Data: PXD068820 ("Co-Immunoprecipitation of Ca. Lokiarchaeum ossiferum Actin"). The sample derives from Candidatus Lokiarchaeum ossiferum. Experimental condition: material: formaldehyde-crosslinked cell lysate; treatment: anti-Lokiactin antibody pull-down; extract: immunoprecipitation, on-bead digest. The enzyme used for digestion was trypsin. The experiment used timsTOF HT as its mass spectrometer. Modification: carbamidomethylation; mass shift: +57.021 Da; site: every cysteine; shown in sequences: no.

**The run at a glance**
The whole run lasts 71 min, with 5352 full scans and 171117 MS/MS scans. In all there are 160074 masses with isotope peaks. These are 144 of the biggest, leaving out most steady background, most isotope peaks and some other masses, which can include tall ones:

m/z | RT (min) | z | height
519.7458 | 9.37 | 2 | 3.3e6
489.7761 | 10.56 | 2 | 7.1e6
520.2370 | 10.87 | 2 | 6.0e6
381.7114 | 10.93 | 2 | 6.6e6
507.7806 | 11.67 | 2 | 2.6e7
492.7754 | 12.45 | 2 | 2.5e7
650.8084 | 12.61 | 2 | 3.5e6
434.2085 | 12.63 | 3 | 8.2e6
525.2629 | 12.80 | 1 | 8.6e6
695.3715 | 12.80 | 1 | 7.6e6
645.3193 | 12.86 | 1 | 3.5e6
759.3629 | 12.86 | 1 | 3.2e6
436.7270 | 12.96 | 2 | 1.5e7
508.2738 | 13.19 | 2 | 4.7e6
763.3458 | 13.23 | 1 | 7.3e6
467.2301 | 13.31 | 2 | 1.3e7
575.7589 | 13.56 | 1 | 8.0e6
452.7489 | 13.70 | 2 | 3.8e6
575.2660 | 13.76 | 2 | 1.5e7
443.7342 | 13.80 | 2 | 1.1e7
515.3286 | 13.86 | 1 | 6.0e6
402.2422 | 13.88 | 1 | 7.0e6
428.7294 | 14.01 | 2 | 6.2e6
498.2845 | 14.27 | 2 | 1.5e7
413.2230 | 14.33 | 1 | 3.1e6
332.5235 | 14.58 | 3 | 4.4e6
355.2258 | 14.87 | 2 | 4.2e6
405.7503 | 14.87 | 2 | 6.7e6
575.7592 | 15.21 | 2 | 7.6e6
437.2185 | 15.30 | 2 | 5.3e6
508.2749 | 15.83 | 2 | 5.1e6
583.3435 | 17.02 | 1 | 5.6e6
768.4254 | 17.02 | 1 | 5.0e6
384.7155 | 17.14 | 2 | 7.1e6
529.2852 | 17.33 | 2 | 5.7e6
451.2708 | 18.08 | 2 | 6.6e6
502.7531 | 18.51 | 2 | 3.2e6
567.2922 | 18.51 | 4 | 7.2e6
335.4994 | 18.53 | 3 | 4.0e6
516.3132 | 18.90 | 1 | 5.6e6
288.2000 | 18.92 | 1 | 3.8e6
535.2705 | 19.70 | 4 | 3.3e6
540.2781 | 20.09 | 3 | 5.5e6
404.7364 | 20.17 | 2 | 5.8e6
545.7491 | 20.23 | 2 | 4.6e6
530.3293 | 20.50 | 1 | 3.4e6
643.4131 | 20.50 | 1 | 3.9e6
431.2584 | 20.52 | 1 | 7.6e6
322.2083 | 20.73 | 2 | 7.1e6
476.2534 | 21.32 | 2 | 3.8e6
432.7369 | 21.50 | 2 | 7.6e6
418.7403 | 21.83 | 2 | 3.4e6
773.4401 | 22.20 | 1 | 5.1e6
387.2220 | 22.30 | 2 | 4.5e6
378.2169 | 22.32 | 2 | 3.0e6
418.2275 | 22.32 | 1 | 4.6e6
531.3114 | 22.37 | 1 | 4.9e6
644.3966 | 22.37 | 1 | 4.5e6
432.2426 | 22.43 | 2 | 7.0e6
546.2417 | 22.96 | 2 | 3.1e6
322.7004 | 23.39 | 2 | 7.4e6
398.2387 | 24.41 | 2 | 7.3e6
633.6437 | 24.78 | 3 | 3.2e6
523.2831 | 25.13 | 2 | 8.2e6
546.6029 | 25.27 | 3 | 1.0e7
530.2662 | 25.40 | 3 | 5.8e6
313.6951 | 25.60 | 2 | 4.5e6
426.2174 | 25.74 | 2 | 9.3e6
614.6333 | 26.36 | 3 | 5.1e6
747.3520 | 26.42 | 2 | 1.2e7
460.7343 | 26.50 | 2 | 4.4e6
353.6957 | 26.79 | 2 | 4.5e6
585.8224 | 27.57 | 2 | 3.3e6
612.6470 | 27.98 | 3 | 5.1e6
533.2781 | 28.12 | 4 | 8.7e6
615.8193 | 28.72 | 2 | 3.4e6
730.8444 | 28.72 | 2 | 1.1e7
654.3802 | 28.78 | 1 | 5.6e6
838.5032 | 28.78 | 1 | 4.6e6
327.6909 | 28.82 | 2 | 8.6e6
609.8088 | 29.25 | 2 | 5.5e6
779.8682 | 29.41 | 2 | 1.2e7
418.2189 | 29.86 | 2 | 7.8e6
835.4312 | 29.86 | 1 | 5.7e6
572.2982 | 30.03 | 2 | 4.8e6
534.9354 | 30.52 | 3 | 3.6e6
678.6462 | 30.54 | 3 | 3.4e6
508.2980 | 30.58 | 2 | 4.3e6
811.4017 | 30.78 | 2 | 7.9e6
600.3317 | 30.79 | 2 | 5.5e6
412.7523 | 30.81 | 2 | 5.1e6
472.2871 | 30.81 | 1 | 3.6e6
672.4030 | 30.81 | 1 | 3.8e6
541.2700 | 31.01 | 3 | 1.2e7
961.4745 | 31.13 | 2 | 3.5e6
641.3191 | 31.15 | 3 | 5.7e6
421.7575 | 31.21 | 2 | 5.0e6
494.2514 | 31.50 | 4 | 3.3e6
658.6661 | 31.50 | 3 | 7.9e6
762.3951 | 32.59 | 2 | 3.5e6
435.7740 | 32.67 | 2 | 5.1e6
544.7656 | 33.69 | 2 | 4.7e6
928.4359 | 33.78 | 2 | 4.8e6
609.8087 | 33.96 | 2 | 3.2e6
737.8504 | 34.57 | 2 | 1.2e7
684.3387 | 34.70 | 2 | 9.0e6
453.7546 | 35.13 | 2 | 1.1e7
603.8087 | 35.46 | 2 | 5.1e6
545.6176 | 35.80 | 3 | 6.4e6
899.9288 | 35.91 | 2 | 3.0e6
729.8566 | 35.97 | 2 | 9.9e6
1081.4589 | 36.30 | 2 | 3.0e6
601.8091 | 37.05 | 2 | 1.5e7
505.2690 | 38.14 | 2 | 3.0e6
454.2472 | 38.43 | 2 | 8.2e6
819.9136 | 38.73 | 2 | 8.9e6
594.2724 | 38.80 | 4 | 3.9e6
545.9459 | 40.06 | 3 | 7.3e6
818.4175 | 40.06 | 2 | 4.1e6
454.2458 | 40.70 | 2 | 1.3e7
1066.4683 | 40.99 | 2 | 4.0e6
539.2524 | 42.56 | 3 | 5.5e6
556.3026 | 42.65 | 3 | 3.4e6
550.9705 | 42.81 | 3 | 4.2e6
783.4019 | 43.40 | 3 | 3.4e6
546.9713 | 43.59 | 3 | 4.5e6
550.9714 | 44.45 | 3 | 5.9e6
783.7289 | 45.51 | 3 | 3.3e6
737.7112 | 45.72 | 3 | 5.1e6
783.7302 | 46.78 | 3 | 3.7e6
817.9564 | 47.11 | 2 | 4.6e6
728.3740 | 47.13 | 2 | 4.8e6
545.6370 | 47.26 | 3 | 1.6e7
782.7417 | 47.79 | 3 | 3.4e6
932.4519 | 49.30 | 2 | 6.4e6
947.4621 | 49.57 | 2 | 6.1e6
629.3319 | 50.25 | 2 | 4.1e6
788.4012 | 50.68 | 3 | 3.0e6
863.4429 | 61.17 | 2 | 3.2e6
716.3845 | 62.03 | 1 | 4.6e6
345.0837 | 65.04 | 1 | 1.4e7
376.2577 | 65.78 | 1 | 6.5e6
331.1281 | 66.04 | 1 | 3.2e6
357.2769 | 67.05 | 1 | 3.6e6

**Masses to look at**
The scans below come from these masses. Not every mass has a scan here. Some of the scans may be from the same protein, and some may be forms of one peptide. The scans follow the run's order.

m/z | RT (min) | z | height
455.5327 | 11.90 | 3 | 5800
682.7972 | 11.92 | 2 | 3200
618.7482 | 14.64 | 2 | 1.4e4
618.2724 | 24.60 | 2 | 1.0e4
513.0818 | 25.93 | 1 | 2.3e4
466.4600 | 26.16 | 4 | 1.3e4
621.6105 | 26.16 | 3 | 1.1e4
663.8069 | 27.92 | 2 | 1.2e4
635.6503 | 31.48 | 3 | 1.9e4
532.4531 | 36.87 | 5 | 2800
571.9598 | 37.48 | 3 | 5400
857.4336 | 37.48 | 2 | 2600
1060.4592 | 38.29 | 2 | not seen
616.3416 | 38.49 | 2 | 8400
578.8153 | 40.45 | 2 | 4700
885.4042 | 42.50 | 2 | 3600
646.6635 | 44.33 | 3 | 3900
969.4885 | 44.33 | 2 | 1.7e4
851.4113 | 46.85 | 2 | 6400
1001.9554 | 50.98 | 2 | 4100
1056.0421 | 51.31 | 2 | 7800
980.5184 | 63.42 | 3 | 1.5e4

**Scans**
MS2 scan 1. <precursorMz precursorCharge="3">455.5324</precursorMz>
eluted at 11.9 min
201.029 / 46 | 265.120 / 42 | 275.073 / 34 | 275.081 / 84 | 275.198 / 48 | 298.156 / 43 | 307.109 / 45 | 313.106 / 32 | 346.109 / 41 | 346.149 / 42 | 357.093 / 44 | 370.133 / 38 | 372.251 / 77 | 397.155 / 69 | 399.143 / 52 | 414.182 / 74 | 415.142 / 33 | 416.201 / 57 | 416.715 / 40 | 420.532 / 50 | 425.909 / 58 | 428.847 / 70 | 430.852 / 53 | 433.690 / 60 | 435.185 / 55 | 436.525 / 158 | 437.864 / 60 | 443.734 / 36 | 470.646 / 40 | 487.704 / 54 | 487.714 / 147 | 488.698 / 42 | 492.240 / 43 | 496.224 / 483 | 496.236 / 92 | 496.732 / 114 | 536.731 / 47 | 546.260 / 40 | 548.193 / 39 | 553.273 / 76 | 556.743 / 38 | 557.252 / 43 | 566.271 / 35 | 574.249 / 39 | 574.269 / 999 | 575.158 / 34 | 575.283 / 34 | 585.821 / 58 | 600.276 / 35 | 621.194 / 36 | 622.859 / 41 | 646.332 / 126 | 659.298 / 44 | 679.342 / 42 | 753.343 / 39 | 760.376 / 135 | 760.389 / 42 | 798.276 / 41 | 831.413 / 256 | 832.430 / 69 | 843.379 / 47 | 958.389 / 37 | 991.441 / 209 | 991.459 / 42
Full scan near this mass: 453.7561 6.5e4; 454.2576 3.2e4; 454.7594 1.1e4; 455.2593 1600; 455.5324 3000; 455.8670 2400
Peptide matches:
* GCGVCANNCPKK (prob. 99%)
Source protein: Ion-translocating oxidoreductase complex subunit B (NEF87_002420, A0ABY6HRK4)
Interpreted peaks:
275.081 → b3
436.525 → y11(3+)
487.714 → y8-NH3(2+)
496.224 → y8(2+)
574.269 → y10(2+)
646.332 → y5
760.376 → y6
831.413 → y7
991.441 → y8

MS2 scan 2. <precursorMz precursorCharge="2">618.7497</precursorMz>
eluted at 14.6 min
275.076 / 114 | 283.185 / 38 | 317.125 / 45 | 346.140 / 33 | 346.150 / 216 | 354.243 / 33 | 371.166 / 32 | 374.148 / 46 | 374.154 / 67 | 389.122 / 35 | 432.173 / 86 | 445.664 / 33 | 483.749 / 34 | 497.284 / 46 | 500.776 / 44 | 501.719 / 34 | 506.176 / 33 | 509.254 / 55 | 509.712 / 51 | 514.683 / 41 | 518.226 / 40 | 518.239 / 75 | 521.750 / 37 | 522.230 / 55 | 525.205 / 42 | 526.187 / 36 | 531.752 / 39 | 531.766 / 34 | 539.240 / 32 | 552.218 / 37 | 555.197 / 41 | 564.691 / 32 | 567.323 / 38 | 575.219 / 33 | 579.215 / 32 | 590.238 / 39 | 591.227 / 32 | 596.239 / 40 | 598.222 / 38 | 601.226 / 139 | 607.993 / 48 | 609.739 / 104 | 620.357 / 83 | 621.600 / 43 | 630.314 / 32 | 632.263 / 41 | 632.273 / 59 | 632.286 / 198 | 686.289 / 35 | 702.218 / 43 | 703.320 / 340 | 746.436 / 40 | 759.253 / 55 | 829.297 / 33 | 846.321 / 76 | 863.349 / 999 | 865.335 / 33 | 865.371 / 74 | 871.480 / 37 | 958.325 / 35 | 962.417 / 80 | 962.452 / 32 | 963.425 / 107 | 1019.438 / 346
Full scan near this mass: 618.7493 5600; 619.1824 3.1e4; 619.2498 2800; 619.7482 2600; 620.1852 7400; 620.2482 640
Against scan 1, this peptide measures about 128.09 Da lighter. Shared peaks include scan 1's b3. Moved by the same mass, divided by the ion's charge: scan 1's y5 to 518.239 (y4 here), y6 to 632.286 (y5 here), y7 to 703.320 (y6 here), y8 to 863.349 (y7 here), y8(2+) to 432.173 (y7(2+) here).
Peptide matches:
* GCGVCANNCPK (prob. 99%)
Source protein: Ion-translocating oxidoreductase complex subunit B (NEF87_002420, A0ABY6HRK4)
Interpreted peaks:
275.076 → b3
317.125 → internal CGV
374.148 → b4
389.122 → internal NNC
432.173 → y7(2+)
518.239 → y4
590.238 → y10(2+)
609.739 → prec-H2O(2+)
632.286 → y5
686.289 → y6-NH3
703.320 → y6
846.321 → y7-NH3
863.349 → y7
962.417 → y8
1019.438 → y9

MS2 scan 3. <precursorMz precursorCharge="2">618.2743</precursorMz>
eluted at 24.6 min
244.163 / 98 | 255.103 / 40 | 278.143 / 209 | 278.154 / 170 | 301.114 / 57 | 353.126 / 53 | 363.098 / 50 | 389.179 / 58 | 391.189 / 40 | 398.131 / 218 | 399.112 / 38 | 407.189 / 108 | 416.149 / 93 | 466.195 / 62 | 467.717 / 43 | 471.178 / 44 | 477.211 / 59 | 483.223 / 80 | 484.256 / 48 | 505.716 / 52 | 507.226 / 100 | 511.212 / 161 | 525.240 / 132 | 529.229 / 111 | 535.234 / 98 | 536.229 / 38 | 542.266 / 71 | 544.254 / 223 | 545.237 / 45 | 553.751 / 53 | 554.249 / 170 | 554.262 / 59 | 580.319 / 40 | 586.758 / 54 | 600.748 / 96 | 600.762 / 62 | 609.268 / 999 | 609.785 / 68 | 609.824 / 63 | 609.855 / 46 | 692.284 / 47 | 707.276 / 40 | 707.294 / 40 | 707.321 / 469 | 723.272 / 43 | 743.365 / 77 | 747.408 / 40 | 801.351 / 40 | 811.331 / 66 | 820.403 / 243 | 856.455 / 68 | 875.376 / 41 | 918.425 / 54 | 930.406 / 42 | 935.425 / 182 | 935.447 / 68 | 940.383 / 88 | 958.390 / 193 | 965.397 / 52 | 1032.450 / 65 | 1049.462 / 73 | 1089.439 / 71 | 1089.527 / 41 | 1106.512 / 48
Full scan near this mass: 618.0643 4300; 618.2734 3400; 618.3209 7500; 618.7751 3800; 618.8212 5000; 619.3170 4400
Peptide matches:
* M[+15.9949]TTEVNHEMK (prob. 30%)
Interpreted peaks:
278.154 → y2
389.179 → y3-H2O
407.189 → y3
471.178 → b8-NH3(2+)
544.254 → y4
609.268 → prec-H2O(2+)
692.284 → b6
811.331 → b7-H2O
940.383 → b8-H2O
958.390 → b8
1089.439 → b9

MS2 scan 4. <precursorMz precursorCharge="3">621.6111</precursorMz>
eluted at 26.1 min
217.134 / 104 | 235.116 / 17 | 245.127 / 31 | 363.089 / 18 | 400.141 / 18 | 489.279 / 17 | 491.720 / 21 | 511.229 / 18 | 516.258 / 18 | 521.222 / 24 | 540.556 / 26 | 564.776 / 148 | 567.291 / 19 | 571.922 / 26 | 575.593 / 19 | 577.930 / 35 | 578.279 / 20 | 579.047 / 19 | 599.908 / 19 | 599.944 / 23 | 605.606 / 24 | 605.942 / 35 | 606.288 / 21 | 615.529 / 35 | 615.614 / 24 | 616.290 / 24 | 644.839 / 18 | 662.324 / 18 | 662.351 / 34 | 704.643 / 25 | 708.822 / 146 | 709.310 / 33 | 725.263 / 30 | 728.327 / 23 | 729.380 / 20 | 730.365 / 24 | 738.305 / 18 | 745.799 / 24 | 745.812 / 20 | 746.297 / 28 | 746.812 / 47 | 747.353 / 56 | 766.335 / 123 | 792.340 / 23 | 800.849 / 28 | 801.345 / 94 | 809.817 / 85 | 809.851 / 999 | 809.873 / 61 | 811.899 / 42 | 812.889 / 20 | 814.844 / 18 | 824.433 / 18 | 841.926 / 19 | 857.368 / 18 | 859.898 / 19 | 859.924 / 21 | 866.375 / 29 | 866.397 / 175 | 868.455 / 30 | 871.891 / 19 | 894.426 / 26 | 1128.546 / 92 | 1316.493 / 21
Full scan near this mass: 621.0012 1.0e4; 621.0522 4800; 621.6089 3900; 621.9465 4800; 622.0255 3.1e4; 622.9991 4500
Peptide matches:
* MISDCQPHFEEADRK (prob. 99%)
Source protein: Uncharacterized protein (NEF87_005119, A0ABY6HZ82)
Interpreted peaks:
489.279 → y4
511.229 → y12(3+)
564.776 → y9(2+)
577.930 → y14(3+)
615.614 → prec-H2O(3+)
708.822 → y11(2+)
766.335 → y12(2+)
800.849 → y13-H2O(2+)
801.345 → y13-NH3(2+)
809.851 → y13(2+)
866.397 → y14(2+)
894.426 → y7
1128.546 → y9

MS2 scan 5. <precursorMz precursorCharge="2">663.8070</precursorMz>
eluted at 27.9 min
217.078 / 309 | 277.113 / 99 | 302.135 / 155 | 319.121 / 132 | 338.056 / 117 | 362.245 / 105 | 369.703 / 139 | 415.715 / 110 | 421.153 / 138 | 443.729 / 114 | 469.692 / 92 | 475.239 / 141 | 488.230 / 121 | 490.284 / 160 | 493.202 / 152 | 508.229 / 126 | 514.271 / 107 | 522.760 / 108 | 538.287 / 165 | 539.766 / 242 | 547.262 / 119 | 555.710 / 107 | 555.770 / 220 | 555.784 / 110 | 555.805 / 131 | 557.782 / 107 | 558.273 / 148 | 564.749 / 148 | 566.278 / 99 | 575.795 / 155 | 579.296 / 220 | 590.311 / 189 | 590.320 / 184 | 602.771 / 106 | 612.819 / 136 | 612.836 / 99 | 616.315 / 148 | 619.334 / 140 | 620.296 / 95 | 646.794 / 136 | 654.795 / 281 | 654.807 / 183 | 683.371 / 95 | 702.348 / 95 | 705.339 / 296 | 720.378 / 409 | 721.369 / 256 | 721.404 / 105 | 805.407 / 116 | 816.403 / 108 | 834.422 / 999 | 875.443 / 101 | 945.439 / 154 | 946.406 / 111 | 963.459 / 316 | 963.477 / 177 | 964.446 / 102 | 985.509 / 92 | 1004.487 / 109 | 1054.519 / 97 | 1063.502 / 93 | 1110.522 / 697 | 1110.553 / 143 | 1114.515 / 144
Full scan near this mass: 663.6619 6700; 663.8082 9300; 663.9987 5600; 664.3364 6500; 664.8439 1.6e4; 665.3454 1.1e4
Peptide matches:
* SEFENTEETIK (prob. 99%)
Source protein: Ferritin-like diiron domain-containing protein (NEF87_001683, A0ABY6HPF2)
Interpreted peaks:
217.078 → b2
490.284 → y4
493.202 → b4
547.262 → y9-NH3(2+)
555.770 → y9(2+)
619.334 → y5
620.296 → y10(2+)
654.807 → prec-H2O(2+)
720.378 → y6
816.403 → y7-H2O
834.422 → y7
945.439 → y8-H2O
963.459 → y8
1110.522 → y9

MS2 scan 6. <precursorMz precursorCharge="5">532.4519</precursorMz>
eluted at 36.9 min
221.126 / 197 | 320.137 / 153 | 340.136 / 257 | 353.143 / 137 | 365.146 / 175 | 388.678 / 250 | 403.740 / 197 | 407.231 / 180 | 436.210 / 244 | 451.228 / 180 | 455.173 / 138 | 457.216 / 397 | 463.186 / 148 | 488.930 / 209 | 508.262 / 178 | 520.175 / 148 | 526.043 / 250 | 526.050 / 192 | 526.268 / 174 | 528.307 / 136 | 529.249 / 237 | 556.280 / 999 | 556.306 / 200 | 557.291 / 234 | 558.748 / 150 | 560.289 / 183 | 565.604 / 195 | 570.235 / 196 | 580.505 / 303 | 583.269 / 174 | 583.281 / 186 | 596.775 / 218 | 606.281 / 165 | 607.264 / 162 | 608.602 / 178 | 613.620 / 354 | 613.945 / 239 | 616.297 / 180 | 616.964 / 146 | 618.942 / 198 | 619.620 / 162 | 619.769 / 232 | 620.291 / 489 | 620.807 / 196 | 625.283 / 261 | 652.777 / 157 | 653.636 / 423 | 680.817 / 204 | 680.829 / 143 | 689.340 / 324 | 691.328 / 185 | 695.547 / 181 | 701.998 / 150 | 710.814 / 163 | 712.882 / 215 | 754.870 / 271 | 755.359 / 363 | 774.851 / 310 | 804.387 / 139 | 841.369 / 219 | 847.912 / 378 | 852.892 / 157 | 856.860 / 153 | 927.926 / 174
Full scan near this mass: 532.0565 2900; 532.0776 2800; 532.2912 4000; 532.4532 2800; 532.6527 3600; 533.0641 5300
Peptide matches:
* QRGDVFTCSVMHEALHNHYTQK (prob. 50%)
Interpreted peaks:
451.228 → internal HEAL
457.216 → b4
556.280 → b5
565.604 → y14(3+)
618.942 → y15(3+)
620.807 → y10(2+)
680.829 → y11-NH3(2+)
689.340 → y11(2+)
754.870 → y12(2+)
804.387 → b7
847.912 → y14(2+)
927.926 → y15(2+)

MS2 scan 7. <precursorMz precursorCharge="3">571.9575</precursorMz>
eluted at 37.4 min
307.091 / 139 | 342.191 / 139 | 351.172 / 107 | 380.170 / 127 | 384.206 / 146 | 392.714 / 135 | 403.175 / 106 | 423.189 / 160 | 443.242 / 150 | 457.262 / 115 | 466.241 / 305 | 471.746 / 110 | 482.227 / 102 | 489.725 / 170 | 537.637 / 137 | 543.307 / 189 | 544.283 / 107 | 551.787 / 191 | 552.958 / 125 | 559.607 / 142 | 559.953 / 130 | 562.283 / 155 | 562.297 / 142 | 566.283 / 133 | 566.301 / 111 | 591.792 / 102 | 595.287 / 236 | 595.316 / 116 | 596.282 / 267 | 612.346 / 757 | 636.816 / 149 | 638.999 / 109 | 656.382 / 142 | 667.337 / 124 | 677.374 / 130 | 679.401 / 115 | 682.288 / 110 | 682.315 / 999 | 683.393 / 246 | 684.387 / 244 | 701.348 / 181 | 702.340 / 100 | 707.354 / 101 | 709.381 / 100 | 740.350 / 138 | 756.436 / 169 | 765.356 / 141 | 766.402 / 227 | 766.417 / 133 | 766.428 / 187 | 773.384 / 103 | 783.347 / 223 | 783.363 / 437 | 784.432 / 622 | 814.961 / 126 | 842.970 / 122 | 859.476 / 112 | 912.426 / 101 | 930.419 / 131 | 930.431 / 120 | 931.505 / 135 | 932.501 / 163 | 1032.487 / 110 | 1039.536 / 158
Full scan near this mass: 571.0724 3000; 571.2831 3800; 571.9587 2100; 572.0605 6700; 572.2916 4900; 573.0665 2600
Peptide matches:
* RLVNEATFTSESGFR (prob. 99%)
Source protein: 3-hydroxypropionyl-coenzyme A dehydratase (NEF87_002373, A0ABY6HRF2)
Interpreted peaks:
384.206 → b7-NH3(2+)
466.241 → y4
482.227 → y13(3+)
566.283 → prec-NH3(3+)
595.287 → y5
595.316 → b5-NH3
612.346 → b5
682.315 → y6
756.436 → a7
765.356 → y7-H2O
766.417 → b7-H2O
783.363 → y7
784.432 → b7
912.426 → y8-H2O
930.431 → y8
931.505 → b8

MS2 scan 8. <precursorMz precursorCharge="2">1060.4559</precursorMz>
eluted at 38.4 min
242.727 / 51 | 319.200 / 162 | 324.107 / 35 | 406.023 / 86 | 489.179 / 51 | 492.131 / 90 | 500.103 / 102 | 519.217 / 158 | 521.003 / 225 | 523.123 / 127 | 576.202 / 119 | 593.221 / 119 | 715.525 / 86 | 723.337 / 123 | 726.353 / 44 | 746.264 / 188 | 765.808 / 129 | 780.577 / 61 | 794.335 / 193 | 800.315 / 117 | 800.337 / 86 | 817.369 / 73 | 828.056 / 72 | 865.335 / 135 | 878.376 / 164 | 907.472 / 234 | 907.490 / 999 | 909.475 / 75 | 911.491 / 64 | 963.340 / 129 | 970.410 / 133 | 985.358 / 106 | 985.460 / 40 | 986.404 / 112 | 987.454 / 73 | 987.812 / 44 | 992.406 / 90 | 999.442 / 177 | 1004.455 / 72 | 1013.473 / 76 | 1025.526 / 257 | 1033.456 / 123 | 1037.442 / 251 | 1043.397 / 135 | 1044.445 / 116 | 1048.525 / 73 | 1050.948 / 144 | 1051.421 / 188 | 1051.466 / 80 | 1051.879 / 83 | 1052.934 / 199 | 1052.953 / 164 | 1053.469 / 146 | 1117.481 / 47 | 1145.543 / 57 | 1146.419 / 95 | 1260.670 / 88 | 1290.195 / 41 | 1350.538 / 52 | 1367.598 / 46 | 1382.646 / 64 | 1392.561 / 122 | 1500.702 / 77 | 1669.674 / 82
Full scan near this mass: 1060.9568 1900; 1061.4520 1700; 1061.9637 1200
Peptide matches: not identified

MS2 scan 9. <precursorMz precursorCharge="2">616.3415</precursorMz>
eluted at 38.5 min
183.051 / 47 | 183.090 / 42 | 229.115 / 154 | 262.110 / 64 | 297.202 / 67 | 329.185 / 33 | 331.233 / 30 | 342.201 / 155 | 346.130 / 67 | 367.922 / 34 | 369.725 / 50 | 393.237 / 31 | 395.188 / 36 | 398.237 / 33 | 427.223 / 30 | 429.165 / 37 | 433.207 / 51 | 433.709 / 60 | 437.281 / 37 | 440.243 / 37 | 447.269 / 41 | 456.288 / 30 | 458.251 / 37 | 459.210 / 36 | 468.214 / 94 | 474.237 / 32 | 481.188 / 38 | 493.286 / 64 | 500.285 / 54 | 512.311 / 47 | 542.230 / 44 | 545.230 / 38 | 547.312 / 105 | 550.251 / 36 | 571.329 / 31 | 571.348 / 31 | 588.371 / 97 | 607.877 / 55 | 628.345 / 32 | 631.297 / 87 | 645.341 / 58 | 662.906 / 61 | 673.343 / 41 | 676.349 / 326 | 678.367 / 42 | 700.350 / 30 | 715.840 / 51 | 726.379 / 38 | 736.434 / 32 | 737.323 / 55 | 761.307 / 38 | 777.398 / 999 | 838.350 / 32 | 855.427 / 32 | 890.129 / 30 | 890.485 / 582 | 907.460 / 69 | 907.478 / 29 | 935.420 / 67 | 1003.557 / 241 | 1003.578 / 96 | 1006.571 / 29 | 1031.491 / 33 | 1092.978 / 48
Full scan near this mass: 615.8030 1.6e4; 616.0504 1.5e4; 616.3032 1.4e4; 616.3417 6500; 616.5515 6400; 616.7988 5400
Peptide matches:
* EVIITETDLAK (prob. 99%)
Source protein: Nudix hydrolase domain-containing protein (NEF87_002920, A0ABY6HSZ0)
Interpreted peaks:
229.115 → b2
331.233 → y3
342.201 → b3
437.281 → b4-H2O
459.210 → internal ETDL
493.286 → y9-H2O(2+)
547.312 → y5
676.349 → y6
777.398 → y7
890.485 → y8
1003.557 → y9

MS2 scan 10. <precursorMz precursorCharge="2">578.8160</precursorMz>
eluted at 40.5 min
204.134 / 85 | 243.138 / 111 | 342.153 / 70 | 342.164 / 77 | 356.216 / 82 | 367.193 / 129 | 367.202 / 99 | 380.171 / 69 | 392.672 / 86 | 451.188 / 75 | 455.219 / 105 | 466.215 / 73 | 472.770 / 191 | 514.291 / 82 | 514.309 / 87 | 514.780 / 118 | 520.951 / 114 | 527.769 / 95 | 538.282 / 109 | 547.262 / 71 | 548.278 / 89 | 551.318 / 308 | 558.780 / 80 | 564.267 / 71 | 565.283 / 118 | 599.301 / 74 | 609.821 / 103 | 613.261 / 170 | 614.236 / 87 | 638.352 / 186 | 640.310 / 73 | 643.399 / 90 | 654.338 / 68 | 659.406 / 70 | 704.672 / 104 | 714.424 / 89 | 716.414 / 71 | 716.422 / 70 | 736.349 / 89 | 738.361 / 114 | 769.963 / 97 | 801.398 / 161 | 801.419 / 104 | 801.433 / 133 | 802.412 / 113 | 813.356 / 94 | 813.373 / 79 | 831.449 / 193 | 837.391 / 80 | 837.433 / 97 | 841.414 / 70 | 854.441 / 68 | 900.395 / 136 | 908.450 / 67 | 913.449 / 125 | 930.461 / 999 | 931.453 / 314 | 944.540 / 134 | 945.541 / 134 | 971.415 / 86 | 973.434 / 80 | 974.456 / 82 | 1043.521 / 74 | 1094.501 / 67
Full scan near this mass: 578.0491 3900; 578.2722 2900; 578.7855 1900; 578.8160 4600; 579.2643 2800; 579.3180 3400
Peptide matches:
* LLEYSAIYGK (prob. 99%)
Source protein: GDP-L-fucose synthase (NEF87_004310, A0ABY6HWX0)
Interpreted peaks:
204.134 → y2
356.216 → b3
367.202 → y3
551.318 → y5
638.352 → y6
801.419 → y7
930.461 → y8
1043.521 → y9

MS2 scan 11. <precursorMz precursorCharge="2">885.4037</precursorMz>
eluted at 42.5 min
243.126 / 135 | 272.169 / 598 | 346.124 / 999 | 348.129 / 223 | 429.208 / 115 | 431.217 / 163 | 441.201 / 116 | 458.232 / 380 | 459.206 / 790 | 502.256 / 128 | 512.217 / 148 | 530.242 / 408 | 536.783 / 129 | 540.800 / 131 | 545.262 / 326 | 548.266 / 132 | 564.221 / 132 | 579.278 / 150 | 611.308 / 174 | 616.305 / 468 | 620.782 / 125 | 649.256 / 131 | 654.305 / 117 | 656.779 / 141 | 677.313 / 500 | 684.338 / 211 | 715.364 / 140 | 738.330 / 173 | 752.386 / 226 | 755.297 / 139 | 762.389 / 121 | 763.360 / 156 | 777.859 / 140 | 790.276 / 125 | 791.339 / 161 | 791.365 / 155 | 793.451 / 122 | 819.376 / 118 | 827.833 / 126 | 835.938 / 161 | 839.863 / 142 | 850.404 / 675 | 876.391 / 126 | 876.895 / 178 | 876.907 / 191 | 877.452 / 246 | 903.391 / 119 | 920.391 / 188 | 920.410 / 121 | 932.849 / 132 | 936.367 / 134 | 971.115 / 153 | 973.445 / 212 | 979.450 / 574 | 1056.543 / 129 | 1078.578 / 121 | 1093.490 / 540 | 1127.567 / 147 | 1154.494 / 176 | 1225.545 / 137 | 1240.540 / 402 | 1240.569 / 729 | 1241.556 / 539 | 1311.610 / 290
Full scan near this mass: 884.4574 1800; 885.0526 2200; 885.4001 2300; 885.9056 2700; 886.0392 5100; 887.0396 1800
Peptide matches:
* SEEIAFNESFASGEPR (prob. 99%)
Source protein: 3-hydroxypropionyl-coenzyme A dehydratase (NEF87_002373, A0ABY6HRF2)
Interpreted peaks:
272.169 → y2
346.124 → b3
441.201 → b4-H2O
458.232 → y4
459.206 → b4
530.242 → b5
545.262 → y5
616.305 → y6
620.782 → y11(2+)
677.313 → b6
763.360 → y7
791.365 → b7
850.404 → y8
876.391 → prec-H2O(2+)
876.895 → prec-NH3(2+)
903.391 → b8-NH3
920.391 → b8
979.450 → y9
1093.490 → y10
1154.494 → b10
1225.545 → b11
1240.569 → y11
1311.610 → y12

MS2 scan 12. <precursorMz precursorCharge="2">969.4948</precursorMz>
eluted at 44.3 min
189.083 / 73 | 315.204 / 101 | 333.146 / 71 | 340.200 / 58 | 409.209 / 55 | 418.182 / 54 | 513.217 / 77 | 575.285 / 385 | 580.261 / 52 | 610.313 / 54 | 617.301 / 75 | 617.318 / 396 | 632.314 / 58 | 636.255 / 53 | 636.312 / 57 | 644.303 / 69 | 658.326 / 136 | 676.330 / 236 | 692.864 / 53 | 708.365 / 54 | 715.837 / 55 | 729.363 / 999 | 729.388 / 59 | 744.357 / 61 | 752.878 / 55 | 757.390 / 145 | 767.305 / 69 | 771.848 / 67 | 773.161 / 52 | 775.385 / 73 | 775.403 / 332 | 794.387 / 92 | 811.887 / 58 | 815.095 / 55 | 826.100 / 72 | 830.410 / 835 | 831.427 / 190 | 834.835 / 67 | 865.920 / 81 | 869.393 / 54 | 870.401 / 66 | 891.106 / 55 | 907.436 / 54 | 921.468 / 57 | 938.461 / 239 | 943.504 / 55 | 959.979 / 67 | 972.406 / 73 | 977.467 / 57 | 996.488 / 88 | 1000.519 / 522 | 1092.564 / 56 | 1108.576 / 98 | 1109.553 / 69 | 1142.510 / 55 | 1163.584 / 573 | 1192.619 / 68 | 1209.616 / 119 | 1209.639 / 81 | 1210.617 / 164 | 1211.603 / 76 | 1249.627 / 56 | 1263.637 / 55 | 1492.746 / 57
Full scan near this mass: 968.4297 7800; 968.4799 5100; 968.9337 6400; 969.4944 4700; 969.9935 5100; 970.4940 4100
Peptide matches:
* FGQIETVYGITPGGGGTQR (prob. 99%)
Source protein: 3-hydroxypropionyl-coenzyme A dehydratase (NEF87_002373, A0ABY6HRF2)
Interpreted peaks:
575.285 → b5
632.314 → y7
658.326 → b6-H2O
676.330 → b6
729.363 → y8
757.390 → b7-H2O
775.403 → b7
830.410 → y9
938.461 → b8
943.504 → y10
977.467 → b9-H2O
1000.519 → y11
1108.576 → b10
1163.584 → y12
1209.616 → b11
1210.617 → b11 iso1
1492.746 → y15

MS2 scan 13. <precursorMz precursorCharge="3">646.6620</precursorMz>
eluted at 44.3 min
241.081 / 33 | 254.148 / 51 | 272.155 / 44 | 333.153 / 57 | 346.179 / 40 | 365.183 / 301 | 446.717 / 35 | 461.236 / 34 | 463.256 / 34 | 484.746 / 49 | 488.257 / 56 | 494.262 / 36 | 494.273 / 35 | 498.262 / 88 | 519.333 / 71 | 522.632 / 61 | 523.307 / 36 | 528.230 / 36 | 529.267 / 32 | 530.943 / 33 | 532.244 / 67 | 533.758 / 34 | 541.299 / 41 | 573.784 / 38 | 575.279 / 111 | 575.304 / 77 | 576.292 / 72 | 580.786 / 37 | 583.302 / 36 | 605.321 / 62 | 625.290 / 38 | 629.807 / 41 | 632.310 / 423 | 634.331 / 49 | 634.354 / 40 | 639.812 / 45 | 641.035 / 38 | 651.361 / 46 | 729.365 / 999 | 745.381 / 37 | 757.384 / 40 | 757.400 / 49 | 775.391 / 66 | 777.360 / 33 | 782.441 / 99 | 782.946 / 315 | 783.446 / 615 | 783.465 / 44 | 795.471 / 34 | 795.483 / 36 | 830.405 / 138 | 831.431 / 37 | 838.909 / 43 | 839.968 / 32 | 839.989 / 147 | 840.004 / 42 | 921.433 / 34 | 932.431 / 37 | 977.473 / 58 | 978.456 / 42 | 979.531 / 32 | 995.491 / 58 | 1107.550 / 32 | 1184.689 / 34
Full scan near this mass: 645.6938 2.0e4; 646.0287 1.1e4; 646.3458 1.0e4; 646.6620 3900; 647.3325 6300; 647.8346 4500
The same neutral mass as scan 12, in a different charge state and at about the same time. Recurring here: that scan's b5, b7, y7, y8 and y9.
Peptide matches:
* FGQIETVYGITPGGGGTQR (prob. 90%)
Source protein: 3-hydroxypropionyl-coenzyme A dehydratase (NEF87_002373, A0ABY6HRF2)
Interpreted peaks:
333.153 → b3
365.183 → y8(2+)
461.236 → y4
573.784 → y12-NH3(2+)
575.279 → b5
632.310 → y7
729.365 → y8
757.384 → b7-H2O
775.391 → b7
830.405 → y9
921.433 → b8-NH3
977.473 → b9-H2O
978.456 → b9-NH3
995.491 → b9

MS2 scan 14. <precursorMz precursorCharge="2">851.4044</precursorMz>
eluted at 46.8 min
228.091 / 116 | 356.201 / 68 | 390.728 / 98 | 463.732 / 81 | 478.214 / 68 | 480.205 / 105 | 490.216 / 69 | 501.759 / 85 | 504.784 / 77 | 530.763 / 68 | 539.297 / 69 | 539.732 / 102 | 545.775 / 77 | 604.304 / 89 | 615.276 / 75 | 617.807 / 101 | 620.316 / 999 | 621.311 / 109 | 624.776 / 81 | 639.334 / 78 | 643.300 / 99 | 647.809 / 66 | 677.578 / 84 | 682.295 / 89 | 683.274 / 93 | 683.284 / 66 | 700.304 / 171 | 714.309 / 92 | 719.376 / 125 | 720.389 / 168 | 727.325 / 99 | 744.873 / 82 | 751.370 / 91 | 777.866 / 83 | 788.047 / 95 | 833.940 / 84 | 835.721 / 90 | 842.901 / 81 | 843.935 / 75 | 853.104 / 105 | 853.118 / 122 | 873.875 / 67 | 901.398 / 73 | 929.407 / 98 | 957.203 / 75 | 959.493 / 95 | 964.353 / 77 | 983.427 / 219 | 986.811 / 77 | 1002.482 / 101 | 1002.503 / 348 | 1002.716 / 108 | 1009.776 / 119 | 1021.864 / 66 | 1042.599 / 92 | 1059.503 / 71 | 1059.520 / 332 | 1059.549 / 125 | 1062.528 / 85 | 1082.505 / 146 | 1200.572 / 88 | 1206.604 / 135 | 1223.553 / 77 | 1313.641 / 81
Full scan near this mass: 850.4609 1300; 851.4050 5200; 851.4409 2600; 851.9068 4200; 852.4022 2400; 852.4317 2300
Peptide matches:
* FFNSFGPGEVPGQYR (prob. 90%)
Source protein: GDP-L-fucose synthase (NEF87_004310, A0ABY6HWX0)
Interpreted peaks:
478.214 → b4-H2O
501.759 → y9(2+)
620.316 → y5
643.300 → b5
682.295 → b6-H2O
683.284 → b6-NH3
700.304 → b6
719.376 → y6
777.866 → y14(2+)
842.901 → prec-NH3(2+)
983.427 → b9
1002.503 → y9
1059.520 → y10
1082.505 → b10
1206.604 → y11

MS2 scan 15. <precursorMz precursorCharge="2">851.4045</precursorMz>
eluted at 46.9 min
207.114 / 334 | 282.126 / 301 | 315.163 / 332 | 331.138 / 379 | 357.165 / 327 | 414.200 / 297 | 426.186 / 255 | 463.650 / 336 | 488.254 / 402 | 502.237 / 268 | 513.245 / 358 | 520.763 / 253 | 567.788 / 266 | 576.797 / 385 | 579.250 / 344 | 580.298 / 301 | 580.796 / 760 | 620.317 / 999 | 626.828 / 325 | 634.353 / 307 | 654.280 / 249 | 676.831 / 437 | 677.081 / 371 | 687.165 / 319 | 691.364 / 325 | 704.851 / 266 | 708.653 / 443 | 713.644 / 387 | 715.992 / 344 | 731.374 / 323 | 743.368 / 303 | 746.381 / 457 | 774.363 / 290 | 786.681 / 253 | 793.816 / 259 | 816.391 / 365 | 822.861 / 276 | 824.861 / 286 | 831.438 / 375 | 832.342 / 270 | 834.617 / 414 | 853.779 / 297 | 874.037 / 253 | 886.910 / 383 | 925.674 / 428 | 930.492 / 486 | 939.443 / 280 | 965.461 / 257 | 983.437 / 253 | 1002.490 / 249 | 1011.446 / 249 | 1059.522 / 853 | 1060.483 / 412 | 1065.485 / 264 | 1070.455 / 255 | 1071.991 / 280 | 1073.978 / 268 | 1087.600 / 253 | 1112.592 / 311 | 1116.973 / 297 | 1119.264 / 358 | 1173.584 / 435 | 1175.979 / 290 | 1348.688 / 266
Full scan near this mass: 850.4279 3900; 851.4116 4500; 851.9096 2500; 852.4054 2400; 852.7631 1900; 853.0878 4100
Same precursor as scan 14 and at about the same time. Shared peaks include scan 14's b9, y5, y9 and y10.
Peptide matches:
* FFNSFGPGEVPGQYR (prob. 90%)
Source protein: GDP-L-fucose synthase (NEF87_004310, A0ABY6HWX0)
Interpreted peaks:
620.317 → y5
983.437 → b9
1002.490 → y9
1059.522 → y10
1065.485 → b10-NH3

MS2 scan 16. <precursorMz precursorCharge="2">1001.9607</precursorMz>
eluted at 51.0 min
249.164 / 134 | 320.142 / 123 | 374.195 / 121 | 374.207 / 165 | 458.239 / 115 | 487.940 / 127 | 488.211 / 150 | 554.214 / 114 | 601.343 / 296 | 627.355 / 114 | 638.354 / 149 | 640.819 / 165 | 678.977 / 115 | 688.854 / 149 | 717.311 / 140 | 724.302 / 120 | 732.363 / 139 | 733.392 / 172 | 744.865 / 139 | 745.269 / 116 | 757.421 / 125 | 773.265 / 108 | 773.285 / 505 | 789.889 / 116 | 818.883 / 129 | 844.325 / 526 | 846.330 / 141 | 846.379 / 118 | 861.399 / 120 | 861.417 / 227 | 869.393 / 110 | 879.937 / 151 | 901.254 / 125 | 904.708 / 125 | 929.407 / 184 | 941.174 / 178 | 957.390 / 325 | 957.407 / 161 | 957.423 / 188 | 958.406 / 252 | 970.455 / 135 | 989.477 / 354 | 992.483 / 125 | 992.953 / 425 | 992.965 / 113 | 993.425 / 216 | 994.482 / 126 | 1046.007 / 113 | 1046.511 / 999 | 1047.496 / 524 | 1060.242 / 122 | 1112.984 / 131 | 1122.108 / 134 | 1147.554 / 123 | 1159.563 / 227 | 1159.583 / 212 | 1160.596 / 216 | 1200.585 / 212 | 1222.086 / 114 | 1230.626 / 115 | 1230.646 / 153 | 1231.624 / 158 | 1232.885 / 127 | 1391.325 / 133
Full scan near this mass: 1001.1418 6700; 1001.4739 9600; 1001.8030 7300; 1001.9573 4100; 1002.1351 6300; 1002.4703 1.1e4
Peptide matches:
* MGYYEEAIGQEMNLAAGR (prob. 90%)
Source protein: GDP-L-fucose synthase (NEF87_004310, A0ABY6HWX0)
Interpreted peaks:
601.343 → y6
744.865 → y14(2+)
773.285 → b6
844.325 → b7
861.417 → y8
929.407 → a8
957.407 → b8
989.477 → y9
992.953 → prec-H2O(2+)
993.425 → prec-NH3(2+)
1046.511 → y10
1159.583 → y11
1160.596 → y11 iso1
1230.626 → y12
1231.624 → y12 iso1

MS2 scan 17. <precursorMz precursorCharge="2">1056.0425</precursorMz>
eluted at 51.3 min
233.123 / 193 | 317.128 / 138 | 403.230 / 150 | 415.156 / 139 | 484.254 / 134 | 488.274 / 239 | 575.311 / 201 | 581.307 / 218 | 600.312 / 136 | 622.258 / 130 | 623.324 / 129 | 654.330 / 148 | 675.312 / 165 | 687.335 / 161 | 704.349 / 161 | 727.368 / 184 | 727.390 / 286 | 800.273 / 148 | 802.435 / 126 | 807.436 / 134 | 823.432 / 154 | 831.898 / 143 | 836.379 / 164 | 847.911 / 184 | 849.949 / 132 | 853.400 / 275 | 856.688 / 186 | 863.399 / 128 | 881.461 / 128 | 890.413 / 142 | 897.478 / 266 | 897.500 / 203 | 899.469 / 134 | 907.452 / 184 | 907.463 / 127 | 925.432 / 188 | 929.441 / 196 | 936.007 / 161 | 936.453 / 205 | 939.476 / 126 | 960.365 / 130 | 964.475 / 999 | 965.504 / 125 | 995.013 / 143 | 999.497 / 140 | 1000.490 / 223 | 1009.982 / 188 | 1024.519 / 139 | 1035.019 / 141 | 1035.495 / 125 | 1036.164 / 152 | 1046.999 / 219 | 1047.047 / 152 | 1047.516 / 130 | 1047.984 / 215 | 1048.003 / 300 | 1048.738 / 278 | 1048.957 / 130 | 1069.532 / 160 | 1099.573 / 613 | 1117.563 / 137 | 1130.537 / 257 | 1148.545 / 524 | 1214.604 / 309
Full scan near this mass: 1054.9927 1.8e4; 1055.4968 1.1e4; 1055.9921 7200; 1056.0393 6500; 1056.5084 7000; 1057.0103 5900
Peptide matches:
* NQGLSVQGIDPAENISEIAR (prob. 90%)
Source protein: Class I SAM-dependent methyltransferase (NEF87_004330, A0ABY6HX06)
Interpreted peaks:
488.274 → y4
575.311 → y5
581.307 → b6-H2O
727.368 → b7
802.435 → y7
849.949 → y16(2+)
897.478 → b9
1047.047 → prec-H2O(2+)
1047.516 → prec-NH3(2+)
1099.573 → y10
1214.604 → y11

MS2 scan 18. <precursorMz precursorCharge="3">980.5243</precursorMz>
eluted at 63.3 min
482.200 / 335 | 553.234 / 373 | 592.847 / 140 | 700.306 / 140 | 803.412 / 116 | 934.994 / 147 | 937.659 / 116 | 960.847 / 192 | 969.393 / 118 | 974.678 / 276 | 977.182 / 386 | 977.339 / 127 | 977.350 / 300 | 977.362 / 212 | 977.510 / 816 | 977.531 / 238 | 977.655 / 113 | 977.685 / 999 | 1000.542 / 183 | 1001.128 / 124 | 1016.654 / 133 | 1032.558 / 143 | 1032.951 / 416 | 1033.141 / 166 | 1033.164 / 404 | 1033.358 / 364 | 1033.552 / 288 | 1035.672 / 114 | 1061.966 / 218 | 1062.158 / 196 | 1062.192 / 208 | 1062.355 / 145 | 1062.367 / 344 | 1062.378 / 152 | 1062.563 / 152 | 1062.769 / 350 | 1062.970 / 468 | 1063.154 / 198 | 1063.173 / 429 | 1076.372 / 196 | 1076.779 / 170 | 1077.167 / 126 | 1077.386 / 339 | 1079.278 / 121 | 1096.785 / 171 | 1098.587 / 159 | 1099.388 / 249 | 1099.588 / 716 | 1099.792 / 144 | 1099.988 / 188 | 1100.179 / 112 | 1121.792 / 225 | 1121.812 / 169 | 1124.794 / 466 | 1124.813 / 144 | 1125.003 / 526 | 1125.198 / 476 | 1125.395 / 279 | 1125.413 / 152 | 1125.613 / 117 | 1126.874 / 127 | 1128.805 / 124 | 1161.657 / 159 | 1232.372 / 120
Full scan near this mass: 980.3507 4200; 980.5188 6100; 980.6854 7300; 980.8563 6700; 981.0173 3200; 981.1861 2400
Peptide matches: unknown

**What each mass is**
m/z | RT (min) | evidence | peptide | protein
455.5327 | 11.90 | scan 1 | GCGVCANNCPKK | Ion-translocating oxidoreductase complex subunit B (A0ABY6HRK4)
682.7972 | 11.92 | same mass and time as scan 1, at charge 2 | GCGVCANNCPKK | Ion-translocating oxidoreductase complex subunit B (A0ABY6HRK4)
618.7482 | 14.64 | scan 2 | GCGVCANNCPK | Ion-translocating oxidoreductase complex subunit B (A0ABY6HRK4)
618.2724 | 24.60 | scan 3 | M[+15.9949]TTEVNHEMK (only a guess) | -
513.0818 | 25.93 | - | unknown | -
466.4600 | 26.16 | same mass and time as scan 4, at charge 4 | MISDCQPHFEEADRK | Uncharacterized protein (A0ABY6HZ82)
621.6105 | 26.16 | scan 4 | MISDCQPHFEEADRK | Uncharacterized protein (A0ABY6HZ82)
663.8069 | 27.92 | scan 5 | SEFENTEETIK | Ferritin-like diiron domain-containing protein (A0ABY6HPF2)
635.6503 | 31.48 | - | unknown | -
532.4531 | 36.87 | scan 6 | QRGDVFTCSVMHEALHNHYTQK (uncertain) | -
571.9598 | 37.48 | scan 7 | RLVNEATFTSESGFR | 3-hydroxypropionyl-coenzyme A dehydratase (A0ABY6HRF2)
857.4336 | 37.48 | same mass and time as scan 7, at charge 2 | RLVNEATFTSESGFR | 3-hydroxypropionyl-coenzyme A dehydratase (A0ABY6HRF2)
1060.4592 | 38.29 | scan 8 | unknown | -
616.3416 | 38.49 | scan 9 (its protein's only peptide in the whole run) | EVIITETDLAK | Nudix hydrolase domain-containing protein (A0ABY6HSZ0) (rests on one peptide)
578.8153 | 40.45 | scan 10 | LLEYSAIYGK | GDP-L-fucose synthase (A0ABY6HWX0)
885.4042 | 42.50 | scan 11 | SEEIAFNESFASGEPR | 3-hydroxypropionyl-coenzyme A dehydratase (A0ABY6HRF2)
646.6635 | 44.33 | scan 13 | FGQIETVYGITPGGGGTQR | 3-hydroxypropionyl-coenzyme A dehydratase (A0ABY6HRF2)
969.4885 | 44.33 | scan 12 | FGQIETVYGITPGGGGTQR | 3-hydroxypropionyl-coenzyme A dehydratase (A0ABY6HRF2)
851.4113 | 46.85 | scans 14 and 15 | FFNSFGPGEVPGQYR | GDP-L-fucose synthase (A0ABY6HWX0)
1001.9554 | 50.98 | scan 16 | MGYYEEAIGQEMNLAAGR | GDP-L-fucose synthase (A0ABY6HWX0)
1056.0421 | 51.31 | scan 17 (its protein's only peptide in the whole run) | NQGLSVQGIDPAENISEIAR | Class I SAM-dependent methyltransferase (A0ABY6HX06) (rests on one peptide)
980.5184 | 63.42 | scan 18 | unknown | -

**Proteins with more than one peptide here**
- Scans 1 and 2: 2 peptides of Ion-translocating oxidoreductase complex subunit B (NEF87_002420, A0ABY6HRK4). These scans cover residues 92-103 of its 112 residues.
- Scans 7, 11, 12 and 13: 3 peptides of 3-hydroxypropionyl-coenzyme A dehydratase (NEF87_002373, A0ABY6HRF2). These scans cover residues 131-149 and 213-243 of its 271 residues.
- Scans 10, 14, 15 and 16: 3 peptides of GDP-L-fucose synthase (NEF87_004310, A0ABY6HWX0). These scans cover residues 112-121, 183-197 and 238-255 of its 344 residues.